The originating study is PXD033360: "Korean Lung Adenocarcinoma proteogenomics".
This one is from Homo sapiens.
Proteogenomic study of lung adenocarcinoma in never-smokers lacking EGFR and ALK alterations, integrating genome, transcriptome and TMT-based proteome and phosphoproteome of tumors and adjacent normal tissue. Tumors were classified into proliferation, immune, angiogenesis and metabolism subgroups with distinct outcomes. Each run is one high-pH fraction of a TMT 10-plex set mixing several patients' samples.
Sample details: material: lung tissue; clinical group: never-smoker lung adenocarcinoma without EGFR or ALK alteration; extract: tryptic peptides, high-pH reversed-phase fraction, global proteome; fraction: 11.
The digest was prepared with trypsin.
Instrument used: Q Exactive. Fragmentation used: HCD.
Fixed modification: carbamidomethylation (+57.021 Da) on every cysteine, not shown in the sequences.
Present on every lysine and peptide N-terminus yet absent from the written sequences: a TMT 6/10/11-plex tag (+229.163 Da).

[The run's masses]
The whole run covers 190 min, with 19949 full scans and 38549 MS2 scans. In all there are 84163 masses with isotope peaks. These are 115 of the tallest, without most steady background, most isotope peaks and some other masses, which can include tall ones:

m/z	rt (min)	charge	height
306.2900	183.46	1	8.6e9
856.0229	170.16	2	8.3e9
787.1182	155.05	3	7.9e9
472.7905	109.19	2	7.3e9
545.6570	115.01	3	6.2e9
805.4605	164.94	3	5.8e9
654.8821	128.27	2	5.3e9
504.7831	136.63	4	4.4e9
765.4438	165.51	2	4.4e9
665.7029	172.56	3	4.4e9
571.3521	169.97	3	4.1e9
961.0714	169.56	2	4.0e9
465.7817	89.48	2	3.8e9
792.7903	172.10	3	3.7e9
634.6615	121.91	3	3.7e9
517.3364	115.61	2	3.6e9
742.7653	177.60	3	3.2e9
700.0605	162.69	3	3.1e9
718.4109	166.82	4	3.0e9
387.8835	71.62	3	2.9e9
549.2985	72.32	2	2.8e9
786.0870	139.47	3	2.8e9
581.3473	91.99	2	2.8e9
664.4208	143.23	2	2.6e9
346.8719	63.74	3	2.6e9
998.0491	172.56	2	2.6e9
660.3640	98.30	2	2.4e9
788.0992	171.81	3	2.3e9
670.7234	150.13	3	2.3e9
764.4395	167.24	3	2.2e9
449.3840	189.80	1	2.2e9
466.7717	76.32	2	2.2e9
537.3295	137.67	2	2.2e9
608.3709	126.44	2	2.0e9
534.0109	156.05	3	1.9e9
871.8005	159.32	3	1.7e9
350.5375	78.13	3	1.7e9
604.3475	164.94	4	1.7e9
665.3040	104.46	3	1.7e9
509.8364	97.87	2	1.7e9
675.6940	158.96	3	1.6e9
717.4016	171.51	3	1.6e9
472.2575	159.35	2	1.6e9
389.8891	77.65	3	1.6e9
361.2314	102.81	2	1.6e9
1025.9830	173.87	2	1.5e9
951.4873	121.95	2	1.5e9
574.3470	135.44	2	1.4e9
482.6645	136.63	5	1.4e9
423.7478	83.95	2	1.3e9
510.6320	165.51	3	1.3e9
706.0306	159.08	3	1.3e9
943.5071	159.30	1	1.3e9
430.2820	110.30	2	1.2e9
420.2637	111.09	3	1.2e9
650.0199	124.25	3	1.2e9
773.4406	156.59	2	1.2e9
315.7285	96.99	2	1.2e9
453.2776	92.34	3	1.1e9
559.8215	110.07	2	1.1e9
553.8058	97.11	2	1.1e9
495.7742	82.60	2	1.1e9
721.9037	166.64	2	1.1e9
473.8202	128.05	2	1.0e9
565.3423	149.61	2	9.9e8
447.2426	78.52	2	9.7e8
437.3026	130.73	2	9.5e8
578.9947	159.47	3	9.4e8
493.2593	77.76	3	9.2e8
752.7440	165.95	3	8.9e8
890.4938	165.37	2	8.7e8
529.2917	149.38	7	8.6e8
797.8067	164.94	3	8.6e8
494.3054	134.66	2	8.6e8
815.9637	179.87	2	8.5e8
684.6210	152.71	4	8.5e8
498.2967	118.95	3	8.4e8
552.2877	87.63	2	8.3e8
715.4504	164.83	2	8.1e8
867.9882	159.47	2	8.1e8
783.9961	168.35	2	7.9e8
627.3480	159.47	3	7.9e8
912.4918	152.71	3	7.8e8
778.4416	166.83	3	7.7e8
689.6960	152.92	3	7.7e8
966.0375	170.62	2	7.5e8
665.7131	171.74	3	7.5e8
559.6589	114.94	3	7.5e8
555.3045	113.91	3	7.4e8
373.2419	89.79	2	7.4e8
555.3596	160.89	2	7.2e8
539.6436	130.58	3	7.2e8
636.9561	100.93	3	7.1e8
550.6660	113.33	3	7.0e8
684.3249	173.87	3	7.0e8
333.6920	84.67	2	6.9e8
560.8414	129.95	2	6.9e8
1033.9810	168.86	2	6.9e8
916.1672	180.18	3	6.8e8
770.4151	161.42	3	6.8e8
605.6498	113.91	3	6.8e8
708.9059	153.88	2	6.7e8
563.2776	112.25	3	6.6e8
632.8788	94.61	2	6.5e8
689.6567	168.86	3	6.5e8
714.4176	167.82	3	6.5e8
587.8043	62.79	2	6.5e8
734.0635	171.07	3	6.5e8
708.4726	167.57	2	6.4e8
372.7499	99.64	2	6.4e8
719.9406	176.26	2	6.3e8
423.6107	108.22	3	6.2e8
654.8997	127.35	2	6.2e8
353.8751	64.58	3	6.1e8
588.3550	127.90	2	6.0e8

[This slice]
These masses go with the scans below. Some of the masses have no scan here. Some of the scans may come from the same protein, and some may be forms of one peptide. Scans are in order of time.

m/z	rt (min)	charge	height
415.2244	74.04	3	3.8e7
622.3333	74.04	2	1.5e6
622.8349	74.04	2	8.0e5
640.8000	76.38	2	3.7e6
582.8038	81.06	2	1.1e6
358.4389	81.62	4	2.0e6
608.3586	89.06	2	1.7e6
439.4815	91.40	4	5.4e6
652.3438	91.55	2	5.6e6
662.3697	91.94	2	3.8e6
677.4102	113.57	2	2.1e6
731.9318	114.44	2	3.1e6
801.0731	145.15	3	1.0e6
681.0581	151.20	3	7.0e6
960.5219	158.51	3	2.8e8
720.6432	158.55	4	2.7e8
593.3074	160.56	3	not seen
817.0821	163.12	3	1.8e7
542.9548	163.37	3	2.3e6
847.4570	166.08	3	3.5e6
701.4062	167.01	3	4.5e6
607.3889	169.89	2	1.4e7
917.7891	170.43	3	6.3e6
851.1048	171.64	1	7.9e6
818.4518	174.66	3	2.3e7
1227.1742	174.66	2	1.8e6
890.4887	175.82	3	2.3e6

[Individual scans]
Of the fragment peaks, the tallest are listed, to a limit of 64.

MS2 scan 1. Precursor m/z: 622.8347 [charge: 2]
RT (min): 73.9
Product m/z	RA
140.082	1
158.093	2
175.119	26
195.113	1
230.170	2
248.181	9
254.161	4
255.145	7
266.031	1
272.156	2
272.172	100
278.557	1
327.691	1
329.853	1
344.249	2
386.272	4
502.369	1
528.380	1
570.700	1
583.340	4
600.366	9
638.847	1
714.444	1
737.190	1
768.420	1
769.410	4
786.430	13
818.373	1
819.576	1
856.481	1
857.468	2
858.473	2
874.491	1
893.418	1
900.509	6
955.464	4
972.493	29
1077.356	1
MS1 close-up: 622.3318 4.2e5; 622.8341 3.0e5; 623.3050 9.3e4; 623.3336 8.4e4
Candidates:
* RVDADADPR at M+1, probability 99%
Source protein: Monocyte differentiation antigen CD14 (CD14, P08571)
Peak identities:
y1-NH3+	158.093
y1+	175.119
cleaved tag	230.170
y2-H2O+	254.161
y2-NH3+	255.145
y2+	272.172
b4-NH3++	327.691
b1+	386.272
b3-NH3+	583.340
b3+	600.366
b5-H2O+	768.420
b5-NH3+	769.410
b5+	786.430
b6+	857.468
b6+ 13C	858.473
b7-NH3+	955.464
b7+	972.493

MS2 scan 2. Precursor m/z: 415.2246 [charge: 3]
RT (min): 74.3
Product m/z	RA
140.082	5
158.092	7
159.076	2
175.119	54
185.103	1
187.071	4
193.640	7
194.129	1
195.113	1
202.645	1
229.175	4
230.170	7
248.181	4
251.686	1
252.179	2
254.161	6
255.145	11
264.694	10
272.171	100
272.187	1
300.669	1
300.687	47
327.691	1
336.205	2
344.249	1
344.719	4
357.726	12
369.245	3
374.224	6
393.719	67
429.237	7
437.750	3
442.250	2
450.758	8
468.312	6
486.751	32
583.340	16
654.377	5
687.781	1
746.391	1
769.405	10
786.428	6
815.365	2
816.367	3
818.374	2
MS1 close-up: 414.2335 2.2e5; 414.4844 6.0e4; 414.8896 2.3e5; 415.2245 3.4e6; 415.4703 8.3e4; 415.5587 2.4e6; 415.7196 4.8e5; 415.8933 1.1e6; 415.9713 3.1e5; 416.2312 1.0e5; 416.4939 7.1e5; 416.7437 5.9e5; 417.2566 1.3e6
Candidates:
* RVDADADPR, probability 99%
Source protein: Monocyte differentiation antigen CD14 (CD14, P08571)
Peak identities:
y1-NH3+	158.092
internal DA-CO	159.076
y1+	175.119
internal DA	187.071
b1++	193.640
cleaved tag	230.170
y2-H2O+	254.161
y2-NH3+	255.145
y2+	272.171
b3++	300.687
b4-NH3++	327.691
b4++	336.205
b5++	393.719
b6++	429.237
b2-NH3+	468.312
b7++	486.751
b3-NH3+	583.340
b4-NH3+	654.377
b5-NH3+	769.405
b5+	786.428

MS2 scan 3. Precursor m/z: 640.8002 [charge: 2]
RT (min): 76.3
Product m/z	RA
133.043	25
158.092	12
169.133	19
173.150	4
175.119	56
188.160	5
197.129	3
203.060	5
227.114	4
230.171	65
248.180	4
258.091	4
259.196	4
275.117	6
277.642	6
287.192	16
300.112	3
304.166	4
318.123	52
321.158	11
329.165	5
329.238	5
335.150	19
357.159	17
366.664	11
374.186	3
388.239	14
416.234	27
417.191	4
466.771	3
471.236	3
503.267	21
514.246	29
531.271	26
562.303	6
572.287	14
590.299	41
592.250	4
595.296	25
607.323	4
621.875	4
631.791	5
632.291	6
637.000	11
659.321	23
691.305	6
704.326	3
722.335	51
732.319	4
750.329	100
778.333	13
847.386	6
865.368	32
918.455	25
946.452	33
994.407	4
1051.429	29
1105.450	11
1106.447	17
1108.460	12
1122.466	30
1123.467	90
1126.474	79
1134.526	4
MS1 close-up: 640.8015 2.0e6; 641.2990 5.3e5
Candidates:
* GESSCPVCR, probability 99%
Source protein: Tripartite motif-containing protein 5 (TRIM5, Q9C035)
Peak identities:
immonium C(cam)	133.043
y1-NH3+	158.092
internal PV-CO	169.133
y1+	175.119
internal PV	197.129
cleaved tag	230.171
internal CP	258.091
a1+	259.196
b1+	287.192
y2-NH3+	318.123
y2+	335.150
internal CPV	357.159
a2+	388.239
b2+	416.234
y3-NH3+	417.191
b3+	503.267
y4-NH3+	514.246
y4+	531.271
a4+	562.303
b4-H2O+	572.287
b4+	590.299
p-H2O++	631.791
p-NH3++	632.291
y5+	691.305
a5+	722.335
b5-H2O+	732.319
b5+	750.329
y6+	778.333
b6+	847.386
y7+	865.368
a7+	918.455
b7+	946.452
y8+	994.407

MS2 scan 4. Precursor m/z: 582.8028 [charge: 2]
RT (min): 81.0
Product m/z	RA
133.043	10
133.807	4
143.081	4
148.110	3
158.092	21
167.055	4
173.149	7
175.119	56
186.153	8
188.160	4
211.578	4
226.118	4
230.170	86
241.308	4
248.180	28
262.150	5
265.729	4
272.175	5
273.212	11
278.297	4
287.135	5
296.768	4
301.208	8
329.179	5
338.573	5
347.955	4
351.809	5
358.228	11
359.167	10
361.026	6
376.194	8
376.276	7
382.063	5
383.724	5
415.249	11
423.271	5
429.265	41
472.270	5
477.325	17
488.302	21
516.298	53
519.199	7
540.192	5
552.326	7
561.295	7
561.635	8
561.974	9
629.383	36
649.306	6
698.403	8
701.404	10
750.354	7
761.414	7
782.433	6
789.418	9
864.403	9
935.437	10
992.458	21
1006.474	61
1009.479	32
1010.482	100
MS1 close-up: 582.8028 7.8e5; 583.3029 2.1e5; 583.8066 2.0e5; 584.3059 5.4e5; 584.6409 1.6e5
Candidates:
* ANTLCNSR, probability 99%
Source protein: Factor VII-activating protease (HABP2, Q14520)
Peak identities:
immonium C(cam)	133.043
y1-NH3+	158.092
y1+	175.119
cleaved tag	230.170
y2+	262.150
a1+	273.212
b1+	301.208
internal NTL	329.179
y3-NH3+	359.167
y3+	376.194
b2+	415.249
a3+	488.302
b3+	516.298
y4-NH3+	519.199
b4+	629.383
y5+	649.306
y6+	750.354
a5+	761.414
b5+	789.418
y7+	864.403

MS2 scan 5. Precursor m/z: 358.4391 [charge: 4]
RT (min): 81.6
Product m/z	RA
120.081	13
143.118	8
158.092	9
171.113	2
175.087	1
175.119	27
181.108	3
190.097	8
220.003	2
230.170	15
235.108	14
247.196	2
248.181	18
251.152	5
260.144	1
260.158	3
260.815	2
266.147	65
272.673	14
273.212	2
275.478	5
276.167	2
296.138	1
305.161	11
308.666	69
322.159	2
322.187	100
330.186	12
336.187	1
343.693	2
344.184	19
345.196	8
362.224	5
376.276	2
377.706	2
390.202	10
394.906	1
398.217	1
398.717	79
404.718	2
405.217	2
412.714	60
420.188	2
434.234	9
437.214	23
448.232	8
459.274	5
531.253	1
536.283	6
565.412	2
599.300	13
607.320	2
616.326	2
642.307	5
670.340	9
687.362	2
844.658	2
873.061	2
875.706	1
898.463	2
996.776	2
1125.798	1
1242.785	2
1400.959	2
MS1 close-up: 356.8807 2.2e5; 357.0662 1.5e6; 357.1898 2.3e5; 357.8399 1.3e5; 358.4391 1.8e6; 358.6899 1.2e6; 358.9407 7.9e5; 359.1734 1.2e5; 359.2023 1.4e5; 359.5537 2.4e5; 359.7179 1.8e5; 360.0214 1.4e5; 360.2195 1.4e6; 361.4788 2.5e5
Candidates:
* DRDAHAVDFR, probability 99%
Source protein: RNA-binding protein 6 (RBM6, P78332)
Peak identities:
immonium F	120.081
internal AV-CO	143.118
y1-NH3+	158.092
internal AV	171.113
y1+	175.119
cleaved tag	230.170
b2++	251.152
b5+++	275.478
y2-NH3+	305.161
b3++	308.666
y2+	322.187
b4++	344.184
b1+	345.196
b5++	412.714
y3-NH3+	420.188
y3+	437.214
b6++	448.232
y4+	536.283
b3-NH3+	599.300
y5+	607.320
b3+	616.326
b4-NH3+	670.340
b4+	687.362

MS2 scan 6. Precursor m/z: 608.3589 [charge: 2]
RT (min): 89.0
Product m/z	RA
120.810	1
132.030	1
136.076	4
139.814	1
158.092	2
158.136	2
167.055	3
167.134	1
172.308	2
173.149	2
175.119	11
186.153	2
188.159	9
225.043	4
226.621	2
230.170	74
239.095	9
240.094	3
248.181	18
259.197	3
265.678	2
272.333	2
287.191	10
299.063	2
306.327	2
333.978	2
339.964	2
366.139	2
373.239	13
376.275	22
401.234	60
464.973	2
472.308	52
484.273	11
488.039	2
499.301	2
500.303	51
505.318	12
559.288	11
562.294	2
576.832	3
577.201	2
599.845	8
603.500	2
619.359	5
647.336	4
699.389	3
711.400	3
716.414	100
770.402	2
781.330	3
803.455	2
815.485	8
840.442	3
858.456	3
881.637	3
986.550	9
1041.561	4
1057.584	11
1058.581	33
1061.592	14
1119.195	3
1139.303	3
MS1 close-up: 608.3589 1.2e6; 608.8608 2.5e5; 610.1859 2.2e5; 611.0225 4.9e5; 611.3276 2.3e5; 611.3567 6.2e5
Candidates:
* GNVPNEK, probability 99%
Source protein: Protein ITPRID2 (ITPRID2, P28290)
Peak identities:
cleaved tag	230.170
a1+	259.197
b1+	287.191
a2+	373.239
y1+	376.275
b2+	401.234
a3+	472.308
b3+	500.303
y2+	505.318
p-NH3++	599.845
y3+	619.359
y4-NH3+	699.389
b5+	711.400
y4+	716.414
y5+	815.485
b6+	840.442

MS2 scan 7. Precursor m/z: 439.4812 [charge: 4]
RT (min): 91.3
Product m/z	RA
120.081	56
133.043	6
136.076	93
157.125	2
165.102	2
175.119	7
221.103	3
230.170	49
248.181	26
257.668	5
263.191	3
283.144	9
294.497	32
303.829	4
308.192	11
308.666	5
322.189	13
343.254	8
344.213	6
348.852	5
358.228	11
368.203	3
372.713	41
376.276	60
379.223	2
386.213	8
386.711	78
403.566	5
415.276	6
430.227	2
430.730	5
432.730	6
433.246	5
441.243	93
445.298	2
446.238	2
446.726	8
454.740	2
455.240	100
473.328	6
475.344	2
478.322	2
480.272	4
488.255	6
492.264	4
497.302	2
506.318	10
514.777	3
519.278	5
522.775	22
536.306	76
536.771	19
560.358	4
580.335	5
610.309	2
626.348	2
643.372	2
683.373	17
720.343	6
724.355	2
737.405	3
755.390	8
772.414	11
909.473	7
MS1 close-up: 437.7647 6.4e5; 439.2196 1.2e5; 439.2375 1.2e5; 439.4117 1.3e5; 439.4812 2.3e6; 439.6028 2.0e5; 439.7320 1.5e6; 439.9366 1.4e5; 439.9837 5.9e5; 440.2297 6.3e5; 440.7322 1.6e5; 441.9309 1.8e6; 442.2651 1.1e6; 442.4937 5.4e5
Candidates:
* QREEHYFCK, probability 99%
Source protein: ADP-ribose glycohydrolase MACROD1 (MACROD1, Q9BQ69)
Peak identities:
immonium F	120.081
immonium C(cam)	133.043
immonium Y	136.076
cleaved tag	230.170
b2++	257.668
b5+++	303.829
b3++	322.189
b1+	358.228
y1+	376.276
b4++	386.711
b5-H2O++	446.238
b5-NH3++	446.726
b5++	455.240
b2-NH3+	497.302
y2-NH3+	519.278
y2+	536.306
b6++	536.771
b7++	610.309
b3-NH3+	626.348
b3+	643.372
y3+	683.373
b4-NH3+	755.390
b4+	772.414
b5+	909.473

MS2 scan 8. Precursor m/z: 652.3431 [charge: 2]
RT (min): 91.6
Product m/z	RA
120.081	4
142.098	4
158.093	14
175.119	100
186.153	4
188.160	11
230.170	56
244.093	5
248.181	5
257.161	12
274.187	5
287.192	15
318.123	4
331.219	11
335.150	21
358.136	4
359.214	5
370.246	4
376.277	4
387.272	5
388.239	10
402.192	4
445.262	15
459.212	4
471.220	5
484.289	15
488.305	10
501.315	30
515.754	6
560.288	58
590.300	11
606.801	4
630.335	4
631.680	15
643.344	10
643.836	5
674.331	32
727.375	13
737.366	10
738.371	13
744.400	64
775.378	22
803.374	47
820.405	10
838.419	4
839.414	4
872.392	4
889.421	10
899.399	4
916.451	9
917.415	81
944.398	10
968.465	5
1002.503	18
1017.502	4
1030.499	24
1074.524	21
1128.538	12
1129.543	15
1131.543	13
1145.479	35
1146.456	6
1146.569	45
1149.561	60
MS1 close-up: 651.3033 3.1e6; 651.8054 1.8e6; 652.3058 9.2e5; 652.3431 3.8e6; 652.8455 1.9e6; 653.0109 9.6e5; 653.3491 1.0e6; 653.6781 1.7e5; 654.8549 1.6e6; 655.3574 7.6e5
Candidates:
* GTGDNENLVR, probability 99%
Source protein: PHD finger protein 14 (PHF14, O94880)
Peak identities:
y1-NH3+	158.093
y1+	175.119
cleaved tag	230.170
internal NE	244.093
y2-NH3+	257.161
y2+	274.187
b1+	287.192
internal NEN	358.136
y3-NH3+	370.246
y3+	387.272
b2+	388.239
b3+	445.262
internal NENL	471.220
y4-NH3+	484.289
y4+	501.315
b4+	560.288
p-H2O++	643.344
p-NH3++	643.836
b5+	674.331
y6-NH3+	727.375
y6+	744.400
a6+	775.378
b6+	803.374
a7+	889.421
b7-H2O+	899.399
y8+	916.451
b7+	917.415
a8+	1002.503
y9+	1017.502
b8+	1030.499

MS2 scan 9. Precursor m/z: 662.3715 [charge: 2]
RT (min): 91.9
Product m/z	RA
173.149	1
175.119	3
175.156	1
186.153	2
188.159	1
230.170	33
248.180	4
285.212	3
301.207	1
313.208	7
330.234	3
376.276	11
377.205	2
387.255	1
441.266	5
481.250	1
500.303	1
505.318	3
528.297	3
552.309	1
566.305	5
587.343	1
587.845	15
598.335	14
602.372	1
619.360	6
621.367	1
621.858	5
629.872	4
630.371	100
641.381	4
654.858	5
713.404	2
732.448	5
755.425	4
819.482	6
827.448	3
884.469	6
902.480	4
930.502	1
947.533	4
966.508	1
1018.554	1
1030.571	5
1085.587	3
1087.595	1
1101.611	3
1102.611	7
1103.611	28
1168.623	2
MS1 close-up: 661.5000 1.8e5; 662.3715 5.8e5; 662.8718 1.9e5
Candidates:
* M(+15.99)QSLNEK, probability 90%
Source protein: Isoform 4 of Inhibitor of nuclear factor kappa-B kinase-interacting protein (IKBIP, Q70UQ0-4)
Peak identities:
cleaved tag	230.170
y1+	376.276
b1+	377.205
b2-CH4SO+	441.266
y2+	505.318
b3-CH4SO+	528.297
y3+	619.360
p-CH4SO++	630.371
b4-CH4SO+	641.381
y4+	732.448
b5-CH4SO+	755.425
y5+	819.482
b6-CH4SO+	884.469
y6-NH3+	930.502
y6+	947.533

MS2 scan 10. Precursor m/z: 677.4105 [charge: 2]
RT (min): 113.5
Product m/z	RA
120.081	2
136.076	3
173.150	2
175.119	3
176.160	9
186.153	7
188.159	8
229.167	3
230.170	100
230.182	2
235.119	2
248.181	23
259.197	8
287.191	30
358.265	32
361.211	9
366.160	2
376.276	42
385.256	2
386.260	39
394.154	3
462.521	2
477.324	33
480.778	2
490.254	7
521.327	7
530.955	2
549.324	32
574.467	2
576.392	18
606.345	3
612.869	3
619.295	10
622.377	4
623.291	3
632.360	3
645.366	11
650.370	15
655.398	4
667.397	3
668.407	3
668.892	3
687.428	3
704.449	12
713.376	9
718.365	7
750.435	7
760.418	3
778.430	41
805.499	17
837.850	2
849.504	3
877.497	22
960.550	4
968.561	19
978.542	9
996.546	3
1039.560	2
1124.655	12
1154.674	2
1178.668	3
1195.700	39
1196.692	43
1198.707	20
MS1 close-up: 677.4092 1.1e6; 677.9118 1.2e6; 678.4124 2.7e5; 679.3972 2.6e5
Candidates:
* GVYTQVTK, probability 99%
Source protein: Factor VII-activating protease (HABP2, Q14520)
Peak identities:
immonium Y	136.076
cleaved tag	230.170
a1+	259.197
b1+	287.191
a2+	358.265
y1+	376.276
b2+	386.260
y2+	477.324
a3+	521.327
b3+	549.324
y3+	576.392
a4+	622.377
b4-H2O+	632.360
b4+	650.370
p-H2O++	668.407
p-NH3++	668.892
y4-NH3+	687.428
y4+	704.449
a5+	750.435
b5-H2O+	760.418
b5+	778.430
y5+	805.499
a6+	849.504
b6+	877.497
y6+	968.561
b7+	978.542

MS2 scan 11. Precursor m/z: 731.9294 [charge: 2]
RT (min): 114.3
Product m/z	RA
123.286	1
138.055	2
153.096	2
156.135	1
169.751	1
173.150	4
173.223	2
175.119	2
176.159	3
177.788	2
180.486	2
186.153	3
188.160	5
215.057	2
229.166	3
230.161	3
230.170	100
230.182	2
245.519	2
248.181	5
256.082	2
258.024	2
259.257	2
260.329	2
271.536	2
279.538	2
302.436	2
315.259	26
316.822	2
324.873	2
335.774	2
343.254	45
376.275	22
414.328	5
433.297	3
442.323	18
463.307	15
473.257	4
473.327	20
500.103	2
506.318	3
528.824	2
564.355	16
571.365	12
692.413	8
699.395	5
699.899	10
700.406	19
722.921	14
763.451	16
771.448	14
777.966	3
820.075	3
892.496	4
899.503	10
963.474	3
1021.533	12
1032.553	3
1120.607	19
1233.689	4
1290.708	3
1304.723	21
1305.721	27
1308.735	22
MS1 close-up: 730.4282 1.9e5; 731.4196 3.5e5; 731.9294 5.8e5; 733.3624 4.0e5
Candidates:
* LVEEAQTSK, probability 99%
Source protein: Copper-transporting ATPase 1 (ATP7A, Q04656)
Peak identities:
cleaved tag	230.170
a1+	315.259
b1+	343.254
y1+	376.275
a2+	414.328
b2+	442.323
y2+	463.307
y3+	564.355
b3+	571.365
y4+	692.413
b4+	700.406
p-H2O++	722.921
y5+	763.451
b5+	771.448
y6+	892.496
b6+	899.503
y7+	1021.533
y8+	1120.607

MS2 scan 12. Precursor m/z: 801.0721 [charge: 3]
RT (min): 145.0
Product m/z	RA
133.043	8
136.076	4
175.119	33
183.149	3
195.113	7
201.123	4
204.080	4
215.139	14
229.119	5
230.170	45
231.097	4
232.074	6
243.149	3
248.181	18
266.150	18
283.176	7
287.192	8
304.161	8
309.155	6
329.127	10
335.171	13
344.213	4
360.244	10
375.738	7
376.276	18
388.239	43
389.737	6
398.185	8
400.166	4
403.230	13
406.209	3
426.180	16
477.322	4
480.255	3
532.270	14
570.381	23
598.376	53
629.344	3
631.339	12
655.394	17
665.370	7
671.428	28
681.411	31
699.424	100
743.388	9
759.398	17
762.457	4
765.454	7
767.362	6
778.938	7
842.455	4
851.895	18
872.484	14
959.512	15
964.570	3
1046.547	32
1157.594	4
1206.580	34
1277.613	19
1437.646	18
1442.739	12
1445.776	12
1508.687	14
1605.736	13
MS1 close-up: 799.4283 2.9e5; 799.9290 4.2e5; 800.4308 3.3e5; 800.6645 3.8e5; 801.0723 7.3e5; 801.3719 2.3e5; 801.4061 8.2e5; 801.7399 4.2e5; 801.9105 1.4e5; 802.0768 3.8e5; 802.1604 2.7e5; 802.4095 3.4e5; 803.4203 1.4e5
Candidates:
* GTPLTPPACACSSLQVEVER, probability 99%
Source protein: Serine/threonine-protein kinase Nek9 (NEK9, Q8TD19)
Peak identities:
immonium C(cam)	133.043
y1+	175.119
internal PP	195.113
internal SL	201.123
internal AC-CO	204.080
internal LT	215.139
internal VE	229.119
cleaved tag	230.170
internal AC	232.074
internal PPA	266.150
b1+	287.192
y2+	304.161
internal PAC	329.127
a2+	360.244
b2+	388.239
internal PACA	400.166
y3+	403.230
internal PPAC	426.180
y4+	532.270
a4+	570.381
b4+	598.376
y5+	631.339
a5+	671.428
b5-H2O+	681.411
b5+	699.424
y6+	759.398
y15++	851.895
y7+	872.484
y8+	959.512
b8+	964.570
y9+	1046.547
y10+	1206.580
y11+	1277.613
y12+	1437.646
y13+	1508.687
y14+	1605.736

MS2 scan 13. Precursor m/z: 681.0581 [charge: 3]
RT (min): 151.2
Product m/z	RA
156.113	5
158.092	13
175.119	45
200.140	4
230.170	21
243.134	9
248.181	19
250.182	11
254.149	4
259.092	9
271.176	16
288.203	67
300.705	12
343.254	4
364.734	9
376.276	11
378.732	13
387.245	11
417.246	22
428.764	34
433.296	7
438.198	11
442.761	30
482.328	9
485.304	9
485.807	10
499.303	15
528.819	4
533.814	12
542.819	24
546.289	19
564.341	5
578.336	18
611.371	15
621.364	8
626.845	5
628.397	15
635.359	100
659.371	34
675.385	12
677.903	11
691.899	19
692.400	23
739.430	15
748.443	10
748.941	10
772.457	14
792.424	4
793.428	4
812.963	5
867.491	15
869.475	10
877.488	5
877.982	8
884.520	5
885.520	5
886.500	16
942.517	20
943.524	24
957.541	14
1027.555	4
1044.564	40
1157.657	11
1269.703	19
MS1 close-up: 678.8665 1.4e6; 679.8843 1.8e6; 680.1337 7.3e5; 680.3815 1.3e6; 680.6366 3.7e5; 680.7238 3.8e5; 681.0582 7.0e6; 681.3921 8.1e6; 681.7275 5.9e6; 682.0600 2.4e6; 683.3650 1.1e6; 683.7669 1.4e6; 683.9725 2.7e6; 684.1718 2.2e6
Candidates:
* IREQQLSANIIEELR, probability 99%
Source protein: Sushi repeat-containing protein SRPX2 (SRPX2, O60687)
Peak identities:
y1-NH3+	158.092
y1+	175.119
cleaved tag	230.170
internal IE	243.134
b2++	250.182
internal EE	259.092
y2-NH3+	271.176
y2+	288.203
b1+	343.254
b4++	378.732
y3+	417.246
b5++	442.761
b2-NH3+	482.328
b6++	499.303
b7-H2O++	533.814
b7++	542.819
y4+	546.289
b8++	578.336
b3-NH3+	611.371
b9-NH3++	626.845
b3+	628.397
b9++	635.359
y5+	659.371
p-NH3+++	675.385
b10++	691.899
b10++ 13C	692.400
b4-NH3+	739.430
b11++	748.443
b11++ 13C	748.941
y6+	772.457
b12++	812.963
b5-NH3+	867.491
y7-NH3+	869.475
b13++	877.488
b13++ 13C	877.982
b5+	884.520
b5+ 13C	885.520
y7+	886.500
y8+	957.541
y9+	1044.564
y10+	1157.657
b9+	1269.703

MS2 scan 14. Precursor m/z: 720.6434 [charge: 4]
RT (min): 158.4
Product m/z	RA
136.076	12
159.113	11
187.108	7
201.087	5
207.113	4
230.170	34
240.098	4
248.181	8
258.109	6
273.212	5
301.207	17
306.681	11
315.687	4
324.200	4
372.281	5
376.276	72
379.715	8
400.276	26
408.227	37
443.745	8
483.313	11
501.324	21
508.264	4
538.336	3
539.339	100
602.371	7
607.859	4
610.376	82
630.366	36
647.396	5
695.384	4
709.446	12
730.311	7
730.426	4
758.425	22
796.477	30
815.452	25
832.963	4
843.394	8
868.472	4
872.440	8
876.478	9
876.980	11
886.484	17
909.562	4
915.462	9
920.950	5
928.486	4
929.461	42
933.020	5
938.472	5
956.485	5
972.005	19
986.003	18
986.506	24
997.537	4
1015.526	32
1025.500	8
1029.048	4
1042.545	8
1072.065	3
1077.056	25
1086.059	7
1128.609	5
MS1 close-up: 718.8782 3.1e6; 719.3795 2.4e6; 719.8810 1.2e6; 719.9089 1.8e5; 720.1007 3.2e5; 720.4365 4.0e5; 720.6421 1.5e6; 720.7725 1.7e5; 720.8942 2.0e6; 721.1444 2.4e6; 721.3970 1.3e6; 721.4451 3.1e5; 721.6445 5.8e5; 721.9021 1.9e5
Candidates:
* AVTEQGAELSNEERNLLSVAYK, probability 99%
Source protein: 14-3-3 protein theta (YWHAQ, P27348)
Peak identities:
immonium Y	136.076
internal SV-CO	159.113
internal SV	187.108
internal AE	201.087
cleaved tag	230.170
internal EQ-H2O	240.098
internal EQ	258.109
a1+	273.212
b1+	301.207
a2+	372.281
y1+	376.276
b2+	400.276
b3-H2O+	483.313
b3+	501.324
y2+	539.339
a4+	602.371
y3+	610.376
b4+	630.366
y4+	709.446
a5+	730.426
b5+	758.425
y5+	796.477
b6+	815.452
y12++	832.963
b7-H2O+	868.472
b14++	872.440
y13++	876.478
y13++ 13C	876.980
b7+	886.484
y6+	909.562
b15-NH3++	920.950
b15++	929.461
y14++	933.020
b16++	986.003
b16++ 13C	986.506
y15++	997.537
b8+	1015.526
b17++	1042.545
b18-H2O++	1077.056
b18++	1086.059
b9+	1128.609

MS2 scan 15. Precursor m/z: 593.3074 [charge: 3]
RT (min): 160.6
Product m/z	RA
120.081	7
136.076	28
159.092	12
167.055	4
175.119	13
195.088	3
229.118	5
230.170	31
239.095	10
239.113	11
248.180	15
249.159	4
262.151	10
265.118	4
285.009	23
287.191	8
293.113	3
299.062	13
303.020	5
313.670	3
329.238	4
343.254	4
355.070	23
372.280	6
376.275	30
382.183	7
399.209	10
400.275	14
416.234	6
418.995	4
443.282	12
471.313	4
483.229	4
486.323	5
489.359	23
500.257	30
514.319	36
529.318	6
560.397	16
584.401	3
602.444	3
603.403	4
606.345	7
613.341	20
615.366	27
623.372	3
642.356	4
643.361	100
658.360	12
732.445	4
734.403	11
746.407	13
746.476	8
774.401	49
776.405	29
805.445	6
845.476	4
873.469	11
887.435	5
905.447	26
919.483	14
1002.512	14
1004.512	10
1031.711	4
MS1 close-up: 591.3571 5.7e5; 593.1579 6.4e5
Candidates:
* GLNEMVEYITHSR, probability 99%
Source protein: Serine/threonine-protein phosphatase 2A 56 kDa regulatory subunit delta isoform (PPP2R5D, Q14738)
Peak identities:
immonium Y	136.076
y1+	175.119
internal VE	229.118
cleaved tag	230.170
internal TH	239.113
y2+	262.151
internal EY-CO	265.118
b1+	287.191
internal EY	293.113
a2+	372.280
y3-NH3+	382.183
y3+	399.209
b2+	400.275
y4-NH3+	483.229
a3+	486.323
y4+	500.257
b3+	514.319
y5+	613.341
a4+	615.366
b4+	643.361
a5+	746.407
b5+	774.401
y6+	776.405
a6+	845.476
b6+	873.469
y7-H2O+	887.435
y7+	905.447
b7+	1002.512
y8+	1004.512

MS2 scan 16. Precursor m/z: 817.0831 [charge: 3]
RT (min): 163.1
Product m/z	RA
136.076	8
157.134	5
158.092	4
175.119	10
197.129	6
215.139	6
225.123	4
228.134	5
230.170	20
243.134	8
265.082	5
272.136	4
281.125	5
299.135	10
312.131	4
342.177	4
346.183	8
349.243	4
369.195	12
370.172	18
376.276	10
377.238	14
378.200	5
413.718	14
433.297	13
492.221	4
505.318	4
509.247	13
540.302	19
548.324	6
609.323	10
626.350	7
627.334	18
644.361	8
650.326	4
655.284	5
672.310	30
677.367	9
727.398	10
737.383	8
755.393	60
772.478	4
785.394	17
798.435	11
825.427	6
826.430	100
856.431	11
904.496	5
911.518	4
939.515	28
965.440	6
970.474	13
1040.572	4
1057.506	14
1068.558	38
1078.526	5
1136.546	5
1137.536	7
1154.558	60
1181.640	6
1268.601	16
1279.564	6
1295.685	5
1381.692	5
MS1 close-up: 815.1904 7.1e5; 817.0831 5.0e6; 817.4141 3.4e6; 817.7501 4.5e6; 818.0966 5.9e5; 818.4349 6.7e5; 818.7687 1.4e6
Candidates:
* FYSQAIELNPSNAIYYGNR, probability 99%
Source protein: Serine/threonine-protein phosphatase 5 (PPP5C, P53041)
Peak identities:
immonium Y	136.076
y1-NH3+	158.092
y1+	175.119
internal IE-CO	215.139
internal IE-H2O	225.123
internal LN	228.134
cleaved tag	230.170
internal IE	243.134
y2-NH3+	272.136
internal NPS-H2O	281.125
internal NPS	299.135
y3+	346.183
a1+	349.243
internal PSNA	370.172
b1+	377.238
y4-NH3+	492.221
y4+	509.247
b2+	540.302
b3-H2O+	609.323
b3+	627.334
y5-NH3+	655.284
y5+	672.310
a4+	727.398
b4-H2O+	737.383
b4+	755.393
y6+	785.394
a5+	798.435
b5+	826.430
y7+	856.431
a6+	911.518
b6+	939.515
y8+	970.474
y9+	1057.506
b7+	1068.558
y10-H2O+	1136.546
y10-NH3+	1137.536
y10+	1154.558
b8+	1181.640
y11+	1268.601
b9+	1295.685
y12+	1381.692

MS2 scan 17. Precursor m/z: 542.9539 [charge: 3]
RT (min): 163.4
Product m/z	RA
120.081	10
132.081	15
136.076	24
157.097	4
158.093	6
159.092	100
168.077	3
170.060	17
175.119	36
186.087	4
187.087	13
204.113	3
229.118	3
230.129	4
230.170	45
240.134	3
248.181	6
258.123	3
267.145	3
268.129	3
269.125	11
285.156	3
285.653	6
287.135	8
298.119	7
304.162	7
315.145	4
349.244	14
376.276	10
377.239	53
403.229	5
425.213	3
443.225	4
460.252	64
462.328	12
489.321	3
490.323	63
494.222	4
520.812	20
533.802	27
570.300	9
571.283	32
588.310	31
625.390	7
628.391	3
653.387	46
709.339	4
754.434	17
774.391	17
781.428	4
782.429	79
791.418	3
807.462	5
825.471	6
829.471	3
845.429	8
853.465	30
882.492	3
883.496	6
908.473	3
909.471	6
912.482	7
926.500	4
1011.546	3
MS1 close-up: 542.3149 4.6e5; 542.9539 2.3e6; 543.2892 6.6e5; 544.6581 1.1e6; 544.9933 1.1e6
Candidates:
* FIYEAWQGVER, probability 99%
Source protein: Mapk-regulated corepressor-interacting protein 1 (MCRIP1, C9JLW8)
Peak identities:
immonium F	120.081
immonium Y	136.076
internal GV	157.097
y1-NH3+	158.093
immonium W	159.092
y1+	175.119
internal QG	186.087
internal VE	229.118
internal AW-CO	230.129
cleaved tag	230.170
internal AW	258.123
internal QGV	285.156
y5-H2O++	285.653
y2-NH3+	287.135
y2+	304.162
internal WQ	315.145
a1+	349.244
b1+	377.239
y3+	403.229
y4-NH3+	443.225
y4+	460.252
a2+	462.328
b2+	490.323
y5-H2O+	570.300
y5-NH3+	571.283
y5+	588.310
a3+	625.390
b3+	653.387
a4+	754.434
y6+	774.391
b4+	782.429
a5+	825.471
y7+	845.429
b5+	853.465

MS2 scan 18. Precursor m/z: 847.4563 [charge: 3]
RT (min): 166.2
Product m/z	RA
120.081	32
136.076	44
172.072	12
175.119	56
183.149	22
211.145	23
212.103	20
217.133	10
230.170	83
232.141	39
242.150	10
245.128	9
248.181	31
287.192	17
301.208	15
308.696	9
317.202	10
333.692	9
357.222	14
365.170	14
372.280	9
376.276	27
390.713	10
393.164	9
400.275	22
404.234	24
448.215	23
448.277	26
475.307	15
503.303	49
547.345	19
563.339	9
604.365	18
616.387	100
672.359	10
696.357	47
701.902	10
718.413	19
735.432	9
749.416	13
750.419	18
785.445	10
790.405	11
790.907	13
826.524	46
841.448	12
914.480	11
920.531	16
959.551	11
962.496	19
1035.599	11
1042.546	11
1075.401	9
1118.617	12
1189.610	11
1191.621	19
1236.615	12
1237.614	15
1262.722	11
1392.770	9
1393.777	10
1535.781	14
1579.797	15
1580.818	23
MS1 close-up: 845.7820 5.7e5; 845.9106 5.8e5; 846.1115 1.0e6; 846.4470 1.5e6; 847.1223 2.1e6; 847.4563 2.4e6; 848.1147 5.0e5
Candidates:
* SSVLPLYENTFQELQVMRR at M+1, probability 90%
Source protein: Protein ITPRID2 (ITPRID2, P28290)
Peak identities:
immonium F	120.081
immonium Y	136.076
y1+	175.119
cleaved tag	230.170
b1+	317.202
b2+	404.234
a3+	475.307
b3+	503.303
b4+	616.387
y5-NH3+	672.359
y6-NH3+	785.445
b6+	826.524
p-NH3+++	841.448
y7-NH3+	914.480
y15++	962.496
y8-NH3+	1042.546
y9-NH3+	1189.610

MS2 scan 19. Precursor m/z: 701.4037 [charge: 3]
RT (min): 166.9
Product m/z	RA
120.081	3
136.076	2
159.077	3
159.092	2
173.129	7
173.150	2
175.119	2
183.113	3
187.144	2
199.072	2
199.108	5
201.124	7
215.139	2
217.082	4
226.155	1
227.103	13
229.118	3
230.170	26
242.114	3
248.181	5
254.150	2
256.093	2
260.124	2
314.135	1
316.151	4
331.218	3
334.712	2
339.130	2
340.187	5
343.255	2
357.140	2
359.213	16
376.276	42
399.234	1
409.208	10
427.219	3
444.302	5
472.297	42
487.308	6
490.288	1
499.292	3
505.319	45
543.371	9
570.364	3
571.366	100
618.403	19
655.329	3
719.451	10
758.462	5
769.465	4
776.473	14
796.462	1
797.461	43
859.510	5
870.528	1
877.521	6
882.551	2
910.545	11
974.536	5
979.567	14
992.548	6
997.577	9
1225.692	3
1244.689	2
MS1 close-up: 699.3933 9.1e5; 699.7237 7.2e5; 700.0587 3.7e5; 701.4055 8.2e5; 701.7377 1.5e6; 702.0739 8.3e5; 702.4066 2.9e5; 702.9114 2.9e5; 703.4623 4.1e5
Candidates:
* ELVPELSLDTGTLEK, probability 99%
Source protein: Copper-transporting ATPase 1 (ATP7A, Q04656)
Peak identities:
internal TG	159.077
internal LS-CO	173.129
internal LS-H2O	183.113
internal TL-CO	187.144
internal DT-H2O	199.072
internal PE-CO	199.108
internal LS	201.124
internal TL	215.139
internal DT	217.082
internal PE	227.103
internal LD	229.118
cleaved tag	230.170
internal TGT-H2O	242.114
internal TGT	260.124
internal SLD	316.151
a1+	331.218
internal PEL	340.187
b1+	359.213
y1+	376.276
internal PELS	427.219
a2+	444.302
b2+	472.297
y2-H2O+	487.308
y2+	505.319
a3+	543.371
b3+	571.366
y3+	618.403
internal PELSLD	655.329
y4+	719.451
y5-H2O+	758.462
a5+	769.465
y5+	776.473
b5+	797.461
y6-H2O+	859.510
y6+	877.521
a6+	882.551
b6+	910.545
y7-H2O+	974.536
b7-H2O+	979.567
y7+	992.548
b7+	997.577
b9+	1225.692

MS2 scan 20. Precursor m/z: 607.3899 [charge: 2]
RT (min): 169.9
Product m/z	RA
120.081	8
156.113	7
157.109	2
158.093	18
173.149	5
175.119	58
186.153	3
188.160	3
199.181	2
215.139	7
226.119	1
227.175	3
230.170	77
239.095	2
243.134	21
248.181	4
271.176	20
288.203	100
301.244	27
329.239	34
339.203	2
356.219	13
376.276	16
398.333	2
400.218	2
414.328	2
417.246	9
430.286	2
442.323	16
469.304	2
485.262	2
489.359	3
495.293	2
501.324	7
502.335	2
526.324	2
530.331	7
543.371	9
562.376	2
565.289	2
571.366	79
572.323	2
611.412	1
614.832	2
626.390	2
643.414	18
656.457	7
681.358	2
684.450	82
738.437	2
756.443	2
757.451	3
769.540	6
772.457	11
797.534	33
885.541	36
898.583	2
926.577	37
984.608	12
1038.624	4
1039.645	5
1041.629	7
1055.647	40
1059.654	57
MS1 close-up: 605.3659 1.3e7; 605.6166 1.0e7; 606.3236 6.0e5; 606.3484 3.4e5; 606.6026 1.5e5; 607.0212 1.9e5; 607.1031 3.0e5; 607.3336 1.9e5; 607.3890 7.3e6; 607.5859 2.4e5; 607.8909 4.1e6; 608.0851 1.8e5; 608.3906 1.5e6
Candidates:
* VLELIELR, probability 99%
Source protein: WD40 repeat-containing protein SMU1 (SMU1, Q2TAY7)
Peak identities:
y1-H2O+	157.109
y1-NH3+	158.093
y1+	175.119
internal LI-CO	199.181
internal LE-CO	215.139
internal LI	227.175
cleaved tag	230.170
internal LE	243.134
y2-NH3+	271.176
y2+	288.203
a1+	301.244
b1+	329.239
internal LEL	356.219
y3-NH3+	400.218
a2+	414.328
y3+	417.246
b2+	442.323
internal LELI	469.304
internal ELIE	485.262
y4+	530.331
a3+	543.371
b3+	571.366
y5-NH3+	626.390
y5+	643.414
a4+	656.457
b4+	684.450
a5+	769.540
y6+	772.457
b5+	797.534
y7+	885.541
a6+	898.583
b6+	926.577

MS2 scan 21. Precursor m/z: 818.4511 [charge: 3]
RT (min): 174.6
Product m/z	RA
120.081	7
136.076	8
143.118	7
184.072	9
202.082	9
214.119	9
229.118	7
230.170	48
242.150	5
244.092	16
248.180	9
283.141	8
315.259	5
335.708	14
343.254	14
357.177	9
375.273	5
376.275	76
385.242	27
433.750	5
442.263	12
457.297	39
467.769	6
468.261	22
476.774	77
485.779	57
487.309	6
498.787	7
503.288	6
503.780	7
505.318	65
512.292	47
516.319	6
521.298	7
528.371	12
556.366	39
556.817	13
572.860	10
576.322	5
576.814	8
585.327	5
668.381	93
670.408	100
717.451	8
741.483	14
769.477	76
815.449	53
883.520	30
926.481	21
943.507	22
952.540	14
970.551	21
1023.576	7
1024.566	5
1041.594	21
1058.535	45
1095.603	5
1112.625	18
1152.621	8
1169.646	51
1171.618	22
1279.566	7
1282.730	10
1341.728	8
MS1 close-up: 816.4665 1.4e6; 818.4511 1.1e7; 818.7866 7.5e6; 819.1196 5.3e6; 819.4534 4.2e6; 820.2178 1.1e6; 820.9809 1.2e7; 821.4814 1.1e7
Candidates:
* INVNVNSAAGLLDQFYEK, probability 99%
Source protein: Sushi repeat-containing protein SRPX2 (SRPX2, O60687)
Peak identities:
immonium F	120.081
immonium Y	136.076
internal NS-H2O	184.072
internal NS	202.082
internal NV	214.119
internal LD	229.118
cleaved tag	230.170
internal AGL	242.150
internal DQ	244.092
a1+	315.259
b1+	343.254
internal LDQ	357.177
y1+	376.275
b2+	457.297
y2-H2O+	487.309
y2+	505.318
a3+	528.371
b3+	556.366
y3+	668.381
b4+	670.408
a5+	741.483
b5+	769.477
y4+	815.449
b6+	883.520
y5-NH3+	926.481
y5+	943.507
b7-H2O+	952.540
b7+	970.551
b8-H2O+	1023.576
b8-NH3+	1024.566
b8+	1041.594
y6+	1058.535
b9-NH3+	1095.603
b9+	1112.625
b10-NH3+	1152.621
b10+	1169.646
y7+	1171.618
b11+	1282.730
y9+	1341.728

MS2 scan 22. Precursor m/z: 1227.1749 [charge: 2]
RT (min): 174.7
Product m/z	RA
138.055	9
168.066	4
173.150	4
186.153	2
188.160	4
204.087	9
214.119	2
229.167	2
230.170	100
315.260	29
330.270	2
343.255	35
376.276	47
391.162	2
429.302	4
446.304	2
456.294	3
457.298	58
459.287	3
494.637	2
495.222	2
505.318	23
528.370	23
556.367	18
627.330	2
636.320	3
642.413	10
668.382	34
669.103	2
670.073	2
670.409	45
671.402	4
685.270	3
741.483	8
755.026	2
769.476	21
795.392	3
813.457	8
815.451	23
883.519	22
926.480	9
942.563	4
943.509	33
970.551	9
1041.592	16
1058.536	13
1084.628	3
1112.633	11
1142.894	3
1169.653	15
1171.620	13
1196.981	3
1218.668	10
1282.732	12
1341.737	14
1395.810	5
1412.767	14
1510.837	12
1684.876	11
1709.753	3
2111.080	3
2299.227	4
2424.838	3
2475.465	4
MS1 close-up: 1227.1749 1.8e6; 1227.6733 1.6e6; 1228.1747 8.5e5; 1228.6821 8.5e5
Same neutral mass as scan 21, at another charge and at about the same time. The peaks in common include scan 21's y1+, y2+, y3+, y4+, y5+, y6+, y7+ and y9+.
Candidates:
* INVNVNSAAGLLDQFYEK, probability 99%
Source protein: Sushi repeat-containing protein SRPX2 (SRPX2, O60687)
Peak identities:
internal NV	214.119
cleaved tag	230.170
a1+	315.260
b1+	343.255
y1+	376.276
internal DQF	391.162
a2+	429.302
b2+	457.298
y2+	505.318
a3+	528.370
b3+	556.367
a4+	642.413
y3+	668.382
b4+	670.409
a5+	741.483
b5+	769.476
y4+	815.451
b6+	883.519
y5-NH3+	926.480
a7+	942.563
y5+	943.509
b7+	970.551
b8+	1041.592
y6+	1058.536
a9+	1084.628
b9+	1112.633
b10+	1169.653
y7+	1171.620
p-NH3++	1218.668
b11+	1282.732
y9+	1341.737
b12+	1395.810
y10+	1412.767
b13+	1510.837
y13+	1684.876
y17+	2111.080

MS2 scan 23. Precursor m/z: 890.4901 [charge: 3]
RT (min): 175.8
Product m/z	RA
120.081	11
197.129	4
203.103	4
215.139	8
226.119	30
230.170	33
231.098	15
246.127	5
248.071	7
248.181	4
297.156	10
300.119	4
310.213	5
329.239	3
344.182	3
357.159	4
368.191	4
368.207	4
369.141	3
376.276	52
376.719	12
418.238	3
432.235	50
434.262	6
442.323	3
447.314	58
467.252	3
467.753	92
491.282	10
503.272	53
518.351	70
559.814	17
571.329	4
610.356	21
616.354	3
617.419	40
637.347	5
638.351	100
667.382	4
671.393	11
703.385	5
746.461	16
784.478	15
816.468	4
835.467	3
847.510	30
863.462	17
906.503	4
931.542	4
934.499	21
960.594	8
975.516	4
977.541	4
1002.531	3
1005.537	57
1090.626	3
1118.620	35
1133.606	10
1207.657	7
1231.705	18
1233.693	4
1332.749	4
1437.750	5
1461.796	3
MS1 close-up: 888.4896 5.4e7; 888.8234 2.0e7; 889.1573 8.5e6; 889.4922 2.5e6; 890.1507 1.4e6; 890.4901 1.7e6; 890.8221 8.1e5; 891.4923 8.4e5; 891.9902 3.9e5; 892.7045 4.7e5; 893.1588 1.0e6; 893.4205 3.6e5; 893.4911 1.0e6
Candidates:
* GFGFPQAALITESCITEVAAK at M+1, probability 99%
Source protein: Aldehyde oxidase (AOX1, Q06278)
Peak identities:
immonium F	120.081
internal IT-H2O	197.129
internal TE-CO	203.103
internal IT	215.139
internal PQ	226.119
cleaved tag	230.170
internal TE	231.098
internal SC	248.071
internal PQA	297.156
internal ITE	344.182
internal PQAA	368.191
y1+	376.276
b2+	434.262
y2+	447.314
b3+	491.282
y3+	518.351
a4+	610.356
y4+	617.419
b4+	638.351
y5+	746.461
a6+	835.467
y6+	847.510
b6+	863.462
a7+	906.503
b7+	934.499
y7+	960.594
a8+	977.541
b8+	1005.537
a9+	1090.626
b9+	1118.620
y9+	1207.657
b10+	1231.705
b11+	1332.749
y11+	1437.750
b12+	1461.796

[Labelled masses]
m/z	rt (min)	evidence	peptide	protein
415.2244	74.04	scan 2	RVDADADPR	CD14
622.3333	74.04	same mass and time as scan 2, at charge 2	RVDADADPR	CD14
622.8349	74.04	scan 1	RVDADADPR at M+1	CD14
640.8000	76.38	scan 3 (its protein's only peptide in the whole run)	GESSCPVCR	TRIM5 (rests on one peptide)
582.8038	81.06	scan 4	ANTLCNSR	HABP2
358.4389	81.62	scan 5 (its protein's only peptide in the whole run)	DRDAHAVDFR	RBM6 (rests on one peptide)
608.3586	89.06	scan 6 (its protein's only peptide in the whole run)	GNVPNEK	ITPRID2 (rests on one peptide)
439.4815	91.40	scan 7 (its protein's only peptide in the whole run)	QREEHYFCK	MACROD1 (rests on one peptide)
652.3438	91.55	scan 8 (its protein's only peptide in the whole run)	GTGDNENLVR	PHF14 (rests on one peptide)
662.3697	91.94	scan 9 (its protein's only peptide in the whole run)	M(+15.99)QSLNEK	IKBIP (rests on one peptide)
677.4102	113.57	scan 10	GVYTQVTK	HABP2
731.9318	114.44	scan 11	LVEEAQTSK	ATP7A
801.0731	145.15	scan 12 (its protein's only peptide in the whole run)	GTPLTPPACACSSLQVEVER	NEK9 (rests on one peptide)
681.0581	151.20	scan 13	IREQQLSANIIEELR	SRPX2
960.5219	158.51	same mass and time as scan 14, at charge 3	AVTEQGAELSNEERNLLSVAYK	YWHAQ
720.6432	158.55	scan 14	AVTEQGAELSNEERNLLSVAYK	YWHAQ
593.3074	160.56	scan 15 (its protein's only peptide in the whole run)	GLNEMVEYITHSR	PPP2R5D (rests on one peptide)
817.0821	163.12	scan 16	FYSQAIELNPSNAIYYGNR	PPP5C
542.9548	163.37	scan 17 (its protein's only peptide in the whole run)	FIYEAWQGVER	MCRIP1 (rests on one peptide)
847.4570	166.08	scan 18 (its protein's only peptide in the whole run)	SSVLPLYENTFQELQVMRR at M+1	ITPRID2 (rests on one peptide)
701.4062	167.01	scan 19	ELVPELSLDTGTLEK	ATP7A
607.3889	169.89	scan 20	VLELIELR	SMU1
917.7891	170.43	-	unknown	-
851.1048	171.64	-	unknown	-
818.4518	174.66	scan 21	INVNVNSAAGLLDQFYEK	SRPX2
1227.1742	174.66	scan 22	INVNVNSAAGLLDQFYEK	SRPX2
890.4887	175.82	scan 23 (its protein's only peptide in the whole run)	GFGFPQAALITESCITEVAAK at M+1	AOX1 (rests on one peptide)

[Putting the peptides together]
- Scans 4 and 10: 2 peptides of Factor VII-activating protease (HABP2, Q14520). These scans cover residues 473-480 and 538-545 of its 560 residues.
- Scans 6 and 18: 2 peptides of Protein ITPRID2 (ITPRID2, P28290). These scans cover residues 71-77 and 948-966 of its 1259 residues.
- Scans 11 and 19: 2 peptides of Copper-transporting ATPase 1 (ATP7A, Q04656). These scans cover residues 141-155 and 919-927 of its 1500 residues.
- Scans 13, 21 and 22: 2 peptides of Sushi repeat-containing protein SRPX2 (SRPX2, O60687). These scans cover residues 324-341 and 392-406 of its 465 residues.